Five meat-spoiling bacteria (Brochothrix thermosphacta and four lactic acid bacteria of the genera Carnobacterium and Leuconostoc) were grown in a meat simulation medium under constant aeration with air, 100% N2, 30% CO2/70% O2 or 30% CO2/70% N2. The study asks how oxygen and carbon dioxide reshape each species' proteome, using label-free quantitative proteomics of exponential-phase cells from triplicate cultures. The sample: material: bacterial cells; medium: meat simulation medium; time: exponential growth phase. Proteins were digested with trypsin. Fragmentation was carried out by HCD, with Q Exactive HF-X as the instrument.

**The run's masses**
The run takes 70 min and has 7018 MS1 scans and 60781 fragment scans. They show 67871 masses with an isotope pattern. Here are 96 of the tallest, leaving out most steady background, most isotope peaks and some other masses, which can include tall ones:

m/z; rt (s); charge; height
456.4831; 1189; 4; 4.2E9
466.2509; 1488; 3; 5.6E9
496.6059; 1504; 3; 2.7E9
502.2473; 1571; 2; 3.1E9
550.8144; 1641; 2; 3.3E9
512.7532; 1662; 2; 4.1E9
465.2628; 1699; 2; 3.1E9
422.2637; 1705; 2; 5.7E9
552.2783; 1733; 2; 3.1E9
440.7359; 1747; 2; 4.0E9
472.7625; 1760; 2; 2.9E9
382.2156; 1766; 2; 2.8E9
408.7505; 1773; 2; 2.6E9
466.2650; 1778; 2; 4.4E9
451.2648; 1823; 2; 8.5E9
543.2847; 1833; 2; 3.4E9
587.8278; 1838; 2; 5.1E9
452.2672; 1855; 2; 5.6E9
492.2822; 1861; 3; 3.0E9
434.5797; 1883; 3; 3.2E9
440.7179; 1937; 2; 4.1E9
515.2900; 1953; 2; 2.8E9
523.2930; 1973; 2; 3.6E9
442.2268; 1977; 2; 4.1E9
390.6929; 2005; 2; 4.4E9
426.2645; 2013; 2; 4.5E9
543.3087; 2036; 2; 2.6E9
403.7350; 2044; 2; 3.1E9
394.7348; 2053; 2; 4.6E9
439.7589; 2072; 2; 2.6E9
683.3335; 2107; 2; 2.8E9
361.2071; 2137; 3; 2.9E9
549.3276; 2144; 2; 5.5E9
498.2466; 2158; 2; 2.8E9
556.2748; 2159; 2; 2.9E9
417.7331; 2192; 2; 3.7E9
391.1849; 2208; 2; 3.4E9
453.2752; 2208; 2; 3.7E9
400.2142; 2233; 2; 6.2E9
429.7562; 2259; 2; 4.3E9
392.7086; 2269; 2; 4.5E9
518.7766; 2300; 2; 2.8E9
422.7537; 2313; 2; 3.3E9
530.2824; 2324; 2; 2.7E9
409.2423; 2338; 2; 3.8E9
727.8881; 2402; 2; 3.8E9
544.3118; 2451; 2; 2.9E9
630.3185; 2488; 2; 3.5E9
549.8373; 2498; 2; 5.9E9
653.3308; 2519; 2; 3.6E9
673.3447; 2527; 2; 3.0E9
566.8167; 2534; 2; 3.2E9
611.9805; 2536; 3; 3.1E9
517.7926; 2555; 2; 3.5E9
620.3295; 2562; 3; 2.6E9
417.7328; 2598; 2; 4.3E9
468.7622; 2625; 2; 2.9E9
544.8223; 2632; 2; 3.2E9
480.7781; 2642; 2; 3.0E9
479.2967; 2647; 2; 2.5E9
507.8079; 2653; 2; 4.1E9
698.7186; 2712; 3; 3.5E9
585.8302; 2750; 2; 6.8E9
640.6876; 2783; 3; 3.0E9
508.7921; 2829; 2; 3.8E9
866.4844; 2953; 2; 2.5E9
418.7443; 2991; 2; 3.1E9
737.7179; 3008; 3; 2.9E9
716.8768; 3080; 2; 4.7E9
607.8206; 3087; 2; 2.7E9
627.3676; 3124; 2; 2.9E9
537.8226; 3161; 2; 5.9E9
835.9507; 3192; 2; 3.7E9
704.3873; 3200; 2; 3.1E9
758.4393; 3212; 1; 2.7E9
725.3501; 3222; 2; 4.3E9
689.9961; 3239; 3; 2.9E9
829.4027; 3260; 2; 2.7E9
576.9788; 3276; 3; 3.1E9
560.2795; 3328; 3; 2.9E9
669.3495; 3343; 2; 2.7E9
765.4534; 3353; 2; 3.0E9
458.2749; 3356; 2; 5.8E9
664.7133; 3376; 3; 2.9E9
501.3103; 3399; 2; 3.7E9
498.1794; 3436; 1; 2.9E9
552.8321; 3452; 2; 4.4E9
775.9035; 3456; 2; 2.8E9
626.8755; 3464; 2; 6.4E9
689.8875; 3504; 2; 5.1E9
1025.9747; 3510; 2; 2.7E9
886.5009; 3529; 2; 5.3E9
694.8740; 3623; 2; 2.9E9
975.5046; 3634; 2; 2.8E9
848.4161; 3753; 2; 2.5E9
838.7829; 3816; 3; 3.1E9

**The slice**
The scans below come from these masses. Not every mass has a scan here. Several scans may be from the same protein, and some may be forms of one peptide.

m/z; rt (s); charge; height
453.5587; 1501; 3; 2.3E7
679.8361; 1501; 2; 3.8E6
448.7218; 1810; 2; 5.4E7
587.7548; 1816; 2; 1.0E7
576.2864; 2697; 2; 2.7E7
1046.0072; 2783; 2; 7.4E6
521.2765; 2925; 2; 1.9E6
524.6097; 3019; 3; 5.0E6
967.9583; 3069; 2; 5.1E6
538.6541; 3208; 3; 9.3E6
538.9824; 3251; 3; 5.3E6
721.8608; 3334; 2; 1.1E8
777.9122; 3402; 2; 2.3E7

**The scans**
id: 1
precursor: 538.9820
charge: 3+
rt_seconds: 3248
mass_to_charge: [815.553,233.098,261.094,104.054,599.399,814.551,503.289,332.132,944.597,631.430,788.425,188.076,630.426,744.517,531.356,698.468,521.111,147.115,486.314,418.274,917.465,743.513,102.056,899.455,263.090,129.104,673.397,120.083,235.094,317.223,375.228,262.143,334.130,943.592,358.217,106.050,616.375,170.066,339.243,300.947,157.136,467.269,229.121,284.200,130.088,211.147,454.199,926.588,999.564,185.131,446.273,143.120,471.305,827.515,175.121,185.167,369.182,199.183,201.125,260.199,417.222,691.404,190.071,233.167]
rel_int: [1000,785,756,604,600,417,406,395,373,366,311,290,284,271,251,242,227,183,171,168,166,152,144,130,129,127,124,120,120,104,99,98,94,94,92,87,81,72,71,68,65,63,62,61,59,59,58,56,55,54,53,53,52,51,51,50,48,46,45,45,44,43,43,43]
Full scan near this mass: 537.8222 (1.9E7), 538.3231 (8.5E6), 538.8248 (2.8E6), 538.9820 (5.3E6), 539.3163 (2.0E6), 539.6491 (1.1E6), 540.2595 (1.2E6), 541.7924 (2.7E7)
Peptide call: KPLFIVEN[Deamidated]GLGALDK 99%
Protein: Glycoside hydrolase family 1 protein (KIJ07_00780, A0ABS7V1M9)
Peaks accounted for: 102.056 (immonium E) | 120.083 (immonium F) | 129.104 (y1-H2O+) | 130.088 (y1-NH3+) | 147.115 (y1+) | 262.143 (y2+) | 339.243 (b3+) | 358.217 (internal-PLF) | 375.228 (y3+) | 471.305 (internal-PLFI) | 486.314 (b4+) | 503.289 (y5+) | 599.399 (b5+) | 616.375 (y6+) | 673.397 (y7+) | 698.468 (b6+) | 788.425 (y8+) | 827.515 (b7+) | 899.455 (y9-H2O+) | 917.465 (y9+) | 999.564 (b9+)

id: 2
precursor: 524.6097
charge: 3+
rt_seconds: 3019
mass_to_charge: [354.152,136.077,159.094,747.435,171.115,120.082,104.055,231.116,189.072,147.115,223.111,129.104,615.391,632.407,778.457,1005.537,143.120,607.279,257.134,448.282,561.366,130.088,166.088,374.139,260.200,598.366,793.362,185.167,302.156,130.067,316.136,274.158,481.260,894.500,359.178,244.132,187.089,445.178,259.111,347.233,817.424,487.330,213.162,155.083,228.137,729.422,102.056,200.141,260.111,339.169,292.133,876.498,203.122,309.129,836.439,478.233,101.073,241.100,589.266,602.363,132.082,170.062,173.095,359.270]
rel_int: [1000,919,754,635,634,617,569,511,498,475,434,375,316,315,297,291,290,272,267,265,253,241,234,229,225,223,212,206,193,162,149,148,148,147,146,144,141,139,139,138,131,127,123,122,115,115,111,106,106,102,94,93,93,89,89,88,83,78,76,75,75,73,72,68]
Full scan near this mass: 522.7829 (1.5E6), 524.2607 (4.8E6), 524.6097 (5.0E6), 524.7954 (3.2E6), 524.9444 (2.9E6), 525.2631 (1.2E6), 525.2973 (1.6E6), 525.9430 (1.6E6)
Peptide call: KDSFEWYQQVIK isolated at M+1 99%
Protein: Glycoside hydrolase family 1 protein (KIJ07_00780, A0ABS7V1M9)
Peaks accounted for: 101.073 (immonium Q) | 102.056 (immonium E) | 120.082 (immonium F) | 129.104 (y1-H2O+) | 130.088 (y1-NH3+) | 136.077 (immonium Y) | 147.115 (y1+) | 159.094 (immonium W) | 166.088 (b3++) | 244.132 (b2+) | 260.200 (y2+) | 359.270 (y3+) | 478.233 (b4+) | 487.330 (y4+) | 589.266 (b5-H2O+) | 598.366 (y5-NH3+) | 607.279 (b5+) | 615.391 (y5+) | 778.457 (y6+) | 793.362 (b6+)

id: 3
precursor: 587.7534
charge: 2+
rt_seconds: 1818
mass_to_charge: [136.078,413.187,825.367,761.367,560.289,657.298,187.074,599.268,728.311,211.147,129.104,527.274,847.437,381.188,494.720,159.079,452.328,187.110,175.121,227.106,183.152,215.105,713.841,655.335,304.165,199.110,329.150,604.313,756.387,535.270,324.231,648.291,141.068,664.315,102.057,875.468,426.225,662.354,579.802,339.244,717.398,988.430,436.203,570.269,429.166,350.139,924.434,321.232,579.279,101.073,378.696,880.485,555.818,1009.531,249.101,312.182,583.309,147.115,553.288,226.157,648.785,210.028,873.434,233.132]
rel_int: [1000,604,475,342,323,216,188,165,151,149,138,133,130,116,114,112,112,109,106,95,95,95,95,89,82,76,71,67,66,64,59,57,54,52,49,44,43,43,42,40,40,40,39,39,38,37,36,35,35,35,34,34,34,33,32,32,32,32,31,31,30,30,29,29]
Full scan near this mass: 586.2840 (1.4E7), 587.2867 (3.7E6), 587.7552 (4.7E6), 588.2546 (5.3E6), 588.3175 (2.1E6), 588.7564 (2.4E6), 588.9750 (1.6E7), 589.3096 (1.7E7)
Peptide call: GEYPEYM[Oxidation]NR 99%
Protein: Glycoside hydrolase family 1 protein (KIJ07_00780, A0ABS7V1M9)
Peaks accounted for: 102.057 (immonium E) | 136.078 (immonium Y) | 159.079 (a2+) | 175.121 (y1+) | 187.074 (b2+) | 199.110 (internal-PE-CO) | 227.106 (internal-PE) | 350.139 (b3+) | 381.188 (y6-CH4SO++) | 413.187 (y6++) | 436.203 (y3+) | 494.720 (y7++) | 535.270 (y4-CH4SO+) | 599.268 (y4+) | 664.315 (y5-CH4SO+) | 728.311 (y5+) | 761.367 (y6-CH4SO+) | 825.367 (y6+) | 924.434 (y7-CH4SO+) | 988.430 (y7+)

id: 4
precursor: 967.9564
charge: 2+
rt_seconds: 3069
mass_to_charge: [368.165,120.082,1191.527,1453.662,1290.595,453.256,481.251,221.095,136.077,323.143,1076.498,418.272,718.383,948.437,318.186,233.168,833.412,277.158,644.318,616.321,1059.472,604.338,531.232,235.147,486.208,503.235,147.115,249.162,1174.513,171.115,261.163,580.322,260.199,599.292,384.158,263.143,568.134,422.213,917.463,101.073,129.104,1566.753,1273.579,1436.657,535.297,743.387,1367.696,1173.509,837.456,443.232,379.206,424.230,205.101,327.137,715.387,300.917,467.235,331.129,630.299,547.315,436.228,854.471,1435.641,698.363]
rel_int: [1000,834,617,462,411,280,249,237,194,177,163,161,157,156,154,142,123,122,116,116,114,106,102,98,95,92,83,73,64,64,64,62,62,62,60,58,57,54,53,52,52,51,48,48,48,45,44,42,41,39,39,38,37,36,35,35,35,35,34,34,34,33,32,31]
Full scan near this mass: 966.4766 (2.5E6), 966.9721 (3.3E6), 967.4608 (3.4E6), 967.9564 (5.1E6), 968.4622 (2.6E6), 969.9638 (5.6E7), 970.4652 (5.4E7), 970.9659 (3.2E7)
Peptide call: YGFIYVDQDDNGEGTLK isolated at M+1 99%
Protein: Glycoside hydrolase family 1 protein (KIJ07_00780, A0ABS7V1M9)
Peaks accounted for: 101.073 (immonium Q) | 120.082 (immonium F) | 129.104 (y1-H2O+) | 136.077 (immonium Y) | 147.115 (y1+) | 205.101 (internal-GF) | 221.095 (b2+) | 233.168 (internal-FI-CO) | 235.147 (internal-YV-CO) | 249.162 (internal-IY-CO) | 260.199 (y2+) | 261.163 (internal-FI) | 263.143 (internal-YV) | 277.158 (internal-IY) | 318.186 (internal-GFI) | 368.165 (b3+) | 418.272 (y4+) | 424.230 (internal-FIY) | 453.256 (a4+) | 481.251 (b4+) | 547.315 (y5+) | 604.338 (y6+) | 616.321 (a5+) | 644.318 (b5+) | 715.387 (a6+) | 718.383 (y7+) | 743.387 (b6+) | 833.412 (y8+) | 948.437 (y9+) | 1059.472 (y10-NH3+) | 1076.498 (y10+) | 1173.509 (y11-H2O+) | 1174.513 (y11-H2O+ isotope) | 1191.527 (y11+) | 1273.579 (y12-NH3+) | 1290.595 (y12+) | 1435.641 (y13-H2O+) | 1453.662 (y13+) | 1566.753 (y14+)

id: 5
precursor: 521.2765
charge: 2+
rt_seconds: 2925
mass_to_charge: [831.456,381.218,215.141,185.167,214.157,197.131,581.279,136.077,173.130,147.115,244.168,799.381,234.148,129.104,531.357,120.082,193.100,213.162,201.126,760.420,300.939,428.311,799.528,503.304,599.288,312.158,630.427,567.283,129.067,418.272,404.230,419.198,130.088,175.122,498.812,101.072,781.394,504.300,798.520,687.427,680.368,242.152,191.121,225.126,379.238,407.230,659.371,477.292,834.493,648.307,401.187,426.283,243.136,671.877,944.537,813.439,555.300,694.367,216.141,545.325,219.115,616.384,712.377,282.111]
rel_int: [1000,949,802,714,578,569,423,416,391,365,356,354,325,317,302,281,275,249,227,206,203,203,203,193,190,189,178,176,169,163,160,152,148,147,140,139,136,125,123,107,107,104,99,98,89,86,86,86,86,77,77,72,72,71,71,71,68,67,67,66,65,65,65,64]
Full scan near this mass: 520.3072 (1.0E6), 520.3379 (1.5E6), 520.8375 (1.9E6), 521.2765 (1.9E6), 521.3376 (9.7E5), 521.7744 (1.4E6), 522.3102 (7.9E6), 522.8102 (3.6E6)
Peptide call: none found

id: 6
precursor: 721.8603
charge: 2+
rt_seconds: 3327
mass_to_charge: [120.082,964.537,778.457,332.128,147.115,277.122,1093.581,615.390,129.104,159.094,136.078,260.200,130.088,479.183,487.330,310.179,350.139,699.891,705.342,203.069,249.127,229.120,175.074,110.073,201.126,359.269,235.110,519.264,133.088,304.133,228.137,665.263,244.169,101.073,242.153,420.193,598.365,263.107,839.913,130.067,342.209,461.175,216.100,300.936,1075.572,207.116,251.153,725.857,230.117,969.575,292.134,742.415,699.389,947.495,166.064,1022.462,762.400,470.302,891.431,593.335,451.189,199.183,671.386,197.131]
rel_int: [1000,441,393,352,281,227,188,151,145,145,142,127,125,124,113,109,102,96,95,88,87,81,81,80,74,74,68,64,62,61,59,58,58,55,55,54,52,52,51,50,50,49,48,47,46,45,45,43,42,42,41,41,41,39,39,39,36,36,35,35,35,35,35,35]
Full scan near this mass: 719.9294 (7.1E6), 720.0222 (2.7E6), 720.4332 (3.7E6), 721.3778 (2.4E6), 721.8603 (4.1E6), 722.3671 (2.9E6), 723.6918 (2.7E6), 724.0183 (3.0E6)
Peptide call: DSFEWYQQVIK 99%
Protein: Glycoside hydrolase family 1 protein (KIJ07_00780, A0ABS7V1M9)
Peaks accounted for: 101.073 (immonium Q) | 120.082 (immonium F) | 129.104 (y1-H2O+) | 130.088 (y1-NH3+) | 136.078 (immonium Y) | 147.115 (y1+) | 159.094 (immonium W) | 175.074 (a2+) | 203.069 (b2+) | 207.116 (internal-SF-CO) | 228.137 (internal-QV) | 235.110 (internal-SF) | 249.127 (internal-FE-CO) | 260.200 (y2+) | 277.122 (internal-FE) | 292.134 (internal-YQ) | 332.128 (b3-H2O+) | 350.139 (b3+) | 359.269 (y3+) | 420.193 (internal-YQQ) | 451.189 (a4+) | 461.175 (b4-H2O+) | 470.302 (y4-NH3+) | 479.183 (b4+) | 487.330 (y4+) | 519.264 (internal-YQQV) | 598.365 (y5-NH3+) | 615.390 (y5+) | 665.263 (b5+) | 778.457 (y6+) | 964.537 (y7+) | 1075.572 (y8-H2O+) | 1093.581 (y8+)

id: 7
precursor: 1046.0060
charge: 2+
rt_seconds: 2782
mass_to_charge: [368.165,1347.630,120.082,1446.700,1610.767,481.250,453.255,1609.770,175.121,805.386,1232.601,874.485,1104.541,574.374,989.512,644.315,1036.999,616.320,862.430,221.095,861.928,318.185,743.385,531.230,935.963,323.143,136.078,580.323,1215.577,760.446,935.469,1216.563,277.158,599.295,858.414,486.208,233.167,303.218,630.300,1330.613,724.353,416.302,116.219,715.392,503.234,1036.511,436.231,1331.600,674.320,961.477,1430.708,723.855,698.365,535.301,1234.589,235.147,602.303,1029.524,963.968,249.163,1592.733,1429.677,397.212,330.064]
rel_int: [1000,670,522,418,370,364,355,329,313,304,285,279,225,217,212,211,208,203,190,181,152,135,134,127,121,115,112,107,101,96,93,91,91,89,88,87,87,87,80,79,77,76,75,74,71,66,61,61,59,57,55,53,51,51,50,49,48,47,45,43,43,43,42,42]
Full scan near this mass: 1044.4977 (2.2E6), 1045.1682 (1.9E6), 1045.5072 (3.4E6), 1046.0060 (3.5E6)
Peptide call: YGFIYVDQDDNGEGTLKR isolated at M+1 99%
Protein: Glycoside hydrolase family 1 protein (KIJ07_00780, A0ABS7V1M9)
Peaks accounted for: 120.082 (immonium F) | 136.078 (immonium Y) | 175.121 (y1+) | 221.095 (b2+) | 249.163 (internal-IY-CO) | 277.158 (internal-IY) | 303.218 (y2+) | 318.185 (internal-GFI) | 368.165 (b3+) | 416.302 (y3+) | 453.255 (a4+) | 481.250 (b4+) | 574.374 (y5+) | 616.320 (a5+) | 644.315 (b5+) | 674.320 (y12++) | 715.392 (a6+) | 723.855 (y13++) | 724.353 (y13++ isotope) | 743.385 (b6+) | 760.446 (y7+) | 805.386 (y14++) | 858.414 (b7+) | 861.928 (y15++) | 862.430 (y15++ isotope) | 874.485 (y8+) | 935.469 (y16++) | 935.963 (y16++ isotope) | 963.968 (y17++) | 989.512 (y9+) | 1036.511 (precursor-H2O++) | 1036.999 (precursor-NH3++) | 1104.541 (y10+) | 1215.577 (y11-NH3+) | 1232.601 (y11+) | 1330.613 (y12-NH3+) | 1347.630 (y12+) | 1429.677 (y13-NH3+) | 1446.700 (y13+) | 1592.733 (y14-NH3+) | 1609.770 (y14+) | 1610.767 (y14+ isotope)

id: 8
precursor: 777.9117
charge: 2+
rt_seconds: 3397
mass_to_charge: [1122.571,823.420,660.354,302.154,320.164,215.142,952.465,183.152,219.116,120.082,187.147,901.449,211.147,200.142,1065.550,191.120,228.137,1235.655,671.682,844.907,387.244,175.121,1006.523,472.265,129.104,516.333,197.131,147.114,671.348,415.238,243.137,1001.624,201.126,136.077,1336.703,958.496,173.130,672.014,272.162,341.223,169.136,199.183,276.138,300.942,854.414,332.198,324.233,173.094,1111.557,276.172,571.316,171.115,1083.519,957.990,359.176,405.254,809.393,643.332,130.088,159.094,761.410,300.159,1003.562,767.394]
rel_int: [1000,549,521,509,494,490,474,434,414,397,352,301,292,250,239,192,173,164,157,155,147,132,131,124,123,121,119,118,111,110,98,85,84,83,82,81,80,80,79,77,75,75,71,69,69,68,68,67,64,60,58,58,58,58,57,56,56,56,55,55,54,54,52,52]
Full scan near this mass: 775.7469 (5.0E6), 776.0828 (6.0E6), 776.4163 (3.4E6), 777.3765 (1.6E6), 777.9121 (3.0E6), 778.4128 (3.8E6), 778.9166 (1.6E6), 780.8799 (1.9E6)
Peptide call: FATIGLEYPTWTR 99%
Protein: Accessory Sec system protein Asp1 (asp1, A0AB35FZ20)
Peaks accounted for: 120.082 (immonium F) | 136.077 (immonium Y) | 159.094 (immonium W) | 171.115 (internal-IG) | 173.094 (internal-AT) | 175.121 (y1+) | 187.147 (internal-TI-CO) | 191.120 (a2+) | 197.131 (internal-TI-H2O) | 215.142 (internal-TI) | 219.116 (b2+) | 243.137 (internal-LE) | 272.162 (internal-TIG) | 276.172 (y2+) | 300.159 (internal-GLE) | 302.154 (b3-H2O+) | 320.164 (b3+) | 415.238 (b4-H2O+) | 472.265 (b5-H2O+) | 643.332 (y5-NH3+) | 660.354 (y5+) | 823.420 (y6+) | 952.465 (y7+) | 1065.550 (y8+) | 1122.571 (y9+) | 1235.655 (y10+) | 1336.703 (y11+)

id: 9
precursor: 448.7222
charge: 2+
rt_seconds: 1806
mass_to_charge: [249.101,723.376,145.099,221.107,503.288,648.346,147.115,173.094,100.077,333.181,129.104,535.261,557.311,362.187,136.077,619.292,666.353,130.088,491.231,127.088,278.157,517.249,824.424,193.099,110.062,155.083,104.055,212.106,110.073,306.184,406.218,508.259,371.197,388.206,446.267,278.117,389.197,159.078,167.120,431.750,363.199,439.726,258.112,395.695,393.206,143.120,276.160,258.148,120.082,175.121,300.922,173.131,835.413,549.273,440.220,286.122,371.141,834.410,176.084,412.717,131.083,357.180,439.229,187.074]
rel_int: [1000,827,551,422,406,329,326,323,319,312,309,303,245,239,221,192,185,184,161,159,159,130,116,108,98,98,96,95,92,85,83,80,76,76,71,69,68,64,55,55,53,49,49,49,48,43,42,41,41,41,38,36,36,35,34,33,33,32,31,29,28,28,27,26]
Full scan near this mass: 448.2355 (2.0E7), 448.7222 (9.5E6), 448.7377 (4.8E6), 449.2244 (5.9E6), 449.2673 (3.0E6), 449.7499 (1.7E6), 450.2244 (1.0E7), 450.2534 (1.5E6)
Peptide call: [Gln->pyro-Glu]-QHIEQMK 99%
Protein: Glycoside hydrolase family 1 protein (KIJ07_00780, A0ABS7V1M9)
Peaks accounted for: 104.055 (immonium M) | 110.073 (immonium H) | 129.104 (y1-H2O+) | 130.088 (y1-NH3+) | 147.115 (y1+) | 221.107 (a2+) | 249.101 (b2+) | 278.157 (y2+) | 362.187 (b3+) | 371.197 (internal-IEQ) | 388.206 (y3-H2O+) | 393.206 (y6++) | 406.218 (y3+) | 491.231 (b4+) | 508.259 (internal-HIEQ) | 517.249 (y4-H2O+) | 535.261 (y4+) | 619.292 (b5+) | 648.346 (y5+)
Probably co-isolated: ATGYGIGEK [z=2] - 173.094 (b2+) | 276.160 (y2+) | 333.181 (y3+) | 446.267 (y4+) | 503.288 (y5+) | 666.353 (y6+) | 723.376 (y7+) | 824.424 (y8+)

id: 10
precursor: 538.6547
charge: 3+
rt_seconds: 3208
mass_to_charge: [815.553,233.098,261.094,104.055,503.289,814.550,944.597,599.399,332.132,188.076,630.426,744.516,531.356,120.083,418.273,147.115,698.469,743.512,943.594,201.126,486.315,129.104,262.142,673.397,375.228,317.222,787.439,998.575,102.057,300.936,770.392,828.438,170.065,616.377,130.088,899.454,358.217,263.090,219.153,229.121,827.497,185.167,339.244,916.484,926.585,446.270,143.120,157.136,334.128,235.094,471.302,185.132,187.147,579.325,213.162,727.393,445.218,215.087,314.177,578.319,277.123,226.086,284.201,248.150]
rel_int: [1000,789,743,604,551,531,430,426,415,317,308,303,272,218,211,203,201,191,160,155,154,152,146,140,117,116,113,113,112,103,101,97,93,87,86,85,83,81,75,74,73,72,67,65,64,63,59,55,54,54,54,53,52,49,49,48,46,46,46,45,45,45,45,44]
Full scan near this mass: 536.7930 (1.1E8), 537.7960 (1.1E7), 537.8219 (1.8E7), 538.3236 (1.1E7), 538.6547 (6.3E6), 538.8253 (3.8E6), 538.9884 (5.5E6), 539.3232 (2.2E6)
Compared with scan 1, the neutral mass is about 0.98 Da lighter. The peaks in common include that scan's b5+, b6+, y1+, y2+, y3+, y5+, y6+ and y7+. Shifted by that mass: scan 1's b9+ to 998.575, y8+ to 787.439, y9+ to 916.484.
Peptide call: KPLFIVENGLGALDK 99%
Protein: Glycoside hydrolase family 1 protein (KIJ07_00780, A0ABS7V1M9)
Peaks accounted for: 102.057 (immonium E) | 120.083 (immonium F) | 129.104 (y1-H2O+) | 130.088 (y1-NH3+) | 147.115 (y1+) | 262.142 (y2+) | 339.244 (b3+) | 358.217 (internal-PLF) | 375.228 (y3+) | 446.270 (y4+) | 471.302 (internal-PLFI) | 486.315 (b4+) | 503.289 (y5+) | 599.399 (b5+) | 616.377 (y6+) | 673.397 (y7+) | 698.469 (b6+) | 787.439 (y8+) | 899.454 (y9-NH3+) | 916.484 (y9+) | 998.575 (b9+)
Probably co-isolated: MEALVLTGIK [z=2] - 261.094 (b2+) | 317.222 (y3+) | 332.132 (b3+) | 418.273 (y4+) | 445.218 (b4+) | 531.356 (y5+) | 630.426 (y6+) | 743.512 (y7+) | 814.550 (y8+) | 943.594 (y9+)

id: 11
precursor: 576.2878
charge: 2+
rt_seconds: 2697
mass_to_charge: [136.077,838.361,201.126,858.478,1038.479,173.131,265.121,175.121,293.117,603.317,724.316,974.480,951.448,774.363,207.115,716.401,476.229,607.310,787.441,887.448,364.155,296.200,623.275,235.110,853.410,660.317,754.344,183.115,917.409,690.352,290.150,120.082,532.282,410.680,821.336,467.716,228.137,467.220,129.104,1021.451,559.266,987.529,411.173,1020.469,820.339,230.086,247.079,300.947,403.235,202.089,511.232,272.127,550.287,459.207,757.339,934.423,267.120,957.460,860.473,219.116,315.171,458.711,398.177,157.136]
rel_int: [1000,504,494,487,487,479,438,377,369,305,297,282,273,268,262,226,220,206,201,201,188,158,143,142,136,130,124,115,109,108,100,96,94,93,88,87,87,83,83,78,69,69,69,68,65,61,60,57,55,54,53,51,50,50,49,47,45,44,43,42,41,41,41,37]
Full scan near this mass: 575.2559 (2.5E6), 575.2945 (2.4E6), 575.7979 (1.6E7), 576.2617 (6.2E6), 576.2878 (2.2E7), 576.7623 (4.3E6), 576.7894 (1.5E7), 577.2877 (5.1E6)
Peptide call: ISLNTM[Oxidation]WDR 99%
Protein: Glycoside hydrolase family 1 protein (KIJ07_00780, A0ABS7V1M9)
Peaks accounted for: 173.131 (a2+) | 175.121 (y1+) | 183.115 (b2-H2O+) | 201.126 (b2+) | 290.150 (y2+) | 296.200 (b3-H2O+) | 315.171 (internal-SLN) | 410.680 (y6-H2O++) | 411.173 (y6-NH3++) | 459.207 (y3-NH3+) | 467.220 (y7-H2O++) | 467.716 (y7-NH3++) | 476.229 (y3+) | 511.232 (y8-NH3++) | 559.266 (y4-CH4SO+) | 660.317 (y5-CH4SO+) | 724.316 (y5+) | 774.363 (y6-CH4SO+) | 821.336 (y6-NH3+) | 838.361 (y6+) | 887.448 (y7-CH4SO+) | 934.423 (y7-NH3+) | 951.448 (y7+) | 974.480 (y8-CH4SO+) | 1020.469 (y8-H2O+) | 1021.451 (y8-NH3+) | 1038.479 (y8+)
Probably co-isolated: YEAALAELDR [z=2] - 293.117 (b2+) | 364.155 (b3+) | 403.235 (y3+) | 532.282 (y4+) | 603.317 (y5+) | 716.401 (y6+) | 787.441 (y7+) | 858.478 (y8+) | 987.529 (y9+)

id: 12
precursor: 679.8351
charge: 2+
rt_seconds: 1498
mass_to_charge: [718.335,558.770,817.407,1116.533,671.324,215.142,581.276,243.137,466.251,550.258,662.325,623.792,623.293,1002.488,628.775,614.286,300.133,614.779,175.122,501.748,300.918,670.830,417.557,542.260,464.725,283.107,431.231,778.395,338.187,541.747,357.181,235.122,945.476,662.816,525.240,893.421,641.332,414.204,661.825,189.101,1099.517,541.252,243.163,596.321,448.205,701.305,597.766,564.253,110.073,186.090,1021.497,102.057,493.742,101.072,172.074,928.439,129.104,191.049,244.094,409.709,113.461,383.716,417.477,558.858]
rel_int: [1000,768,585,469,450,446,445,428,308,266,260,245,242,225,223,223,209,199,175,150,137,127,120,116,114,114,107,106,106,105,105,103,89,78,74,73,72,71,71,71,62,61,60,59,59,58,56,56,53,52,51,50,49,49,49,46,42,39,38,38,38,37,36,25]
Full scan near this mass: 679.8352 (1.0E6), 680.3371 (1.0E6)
Peptide call: LENGQVHDQYR 99%
Protein: Glycoside hydrolase family 1 protein (KIJ07_00780, A0ABS7V1M9)
Peaks accounted for: 101.072 (immonium Q) | 102.057 (immonium E) | 110.073 (immonium H) | 172.074 (internal-NG) | 175.122 (y1+) | 186.090 (internal-GQ) | 215.142 (a2+) | 243.137 (b2+) | 244.094 (internal-EN) | 300.133 (internal-NGQ) | 338.187 (y2+) | 357.181 (b3+) | 414.204 (b4+) | 464.725 (y7-NH3++) | 466.251 (y3+) | 501.748 (y8++) | 525.240 (b5-NH3+) | 542.260 (b5+) | 550.258 (y9-NH3++) | 558.770 (y9++) | 564.253 (y4-NH3+) | 581.276 (y4+) | 614.286 (y10-H2O++) | 614.779 (y10-NH3++) | 623.293 (y10++) | 623.792 (y10++ isotope) | 641.332 (b6+) | 670.830 (precursor-H2O++) | 671.324 (precursor-NH3++) | 701.305 (y5-NH3+) | 718.335 (y5+) | 778.395 (b7+) | 817.407 (y6+) | 893.421 (b8+) | 928.439 (y7-NH3+) | 1002.488 (y8+) | 1116.533 (y9+)

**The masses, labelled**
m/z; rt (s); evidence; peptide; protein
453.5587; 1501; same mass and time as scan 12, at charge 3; LENGQVHDQYR; Glycoside hydrolase family 1 protein (A0ABS7V1M9)
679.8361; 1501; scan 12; LENGQVHDQYR; Glycoside hydrolase family 1 protein (A0ABS7V1M9)
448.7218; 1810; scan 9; [Gln->pyro-Glu]-QHIEQMK; Glycoside hydrolase family 1 protein (A0ABS7V1M9)
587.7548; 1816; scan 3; GEYPEYM[Oxidation]NR; Glycoside hydrolase family 1 protein (A0ABS7V1M9)
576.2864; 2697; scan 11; ISLNTM[Oxidation]WDR; Glycoside hydrolase family 1 protein (A0ABS7V1M9)
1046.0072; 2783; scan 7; YGFIYVDQDDNGEGTLKR isolated at M+1; Glycoside hydrolase family 1 protein (A0ABS7V1M9)
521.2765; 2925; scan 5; unknown; -
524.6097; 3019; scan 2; KDSFEWYQQVIK isolated at M+1; Glycoside hydrolase family 1 protein (A0ABS7V1M9)
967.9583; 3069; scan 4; YGFIYVDQDDNGEGTLK isolated at M+1; Glycoside hydrolase family 1 protein (A0ABS7V1M9)
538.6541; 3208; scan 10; KPLFIVENGLGALDK; Glycoside hydrolase family 1 protein (A0ABS7V1M9)
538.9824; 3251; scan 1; KPLFIVEN[Deamidated]GLGALDK; Glycoside hydrolase family 1 protein (A0ABS7V1M9)
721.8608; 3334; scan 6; DSFEWYQQVIK; Glycoside hydrolase family 1 protein (A0ABS7V1M9)
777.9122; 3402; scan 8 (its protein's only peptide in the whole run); FATIGLEYPTWTR; asp1 (rests on one peptide)

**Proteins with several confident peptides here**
- Scans 1, 2, 3, 4, 6, 7, 9, 10, 11 and 12: 9 peptides of Glycoside hydrolase family 1 protein (KIJ07_00780, A0ABS7V1M9). These scans cover residues 285-293, 367-375, 378-403, 409-415, 447-464 and 467-478 of its 484 residues.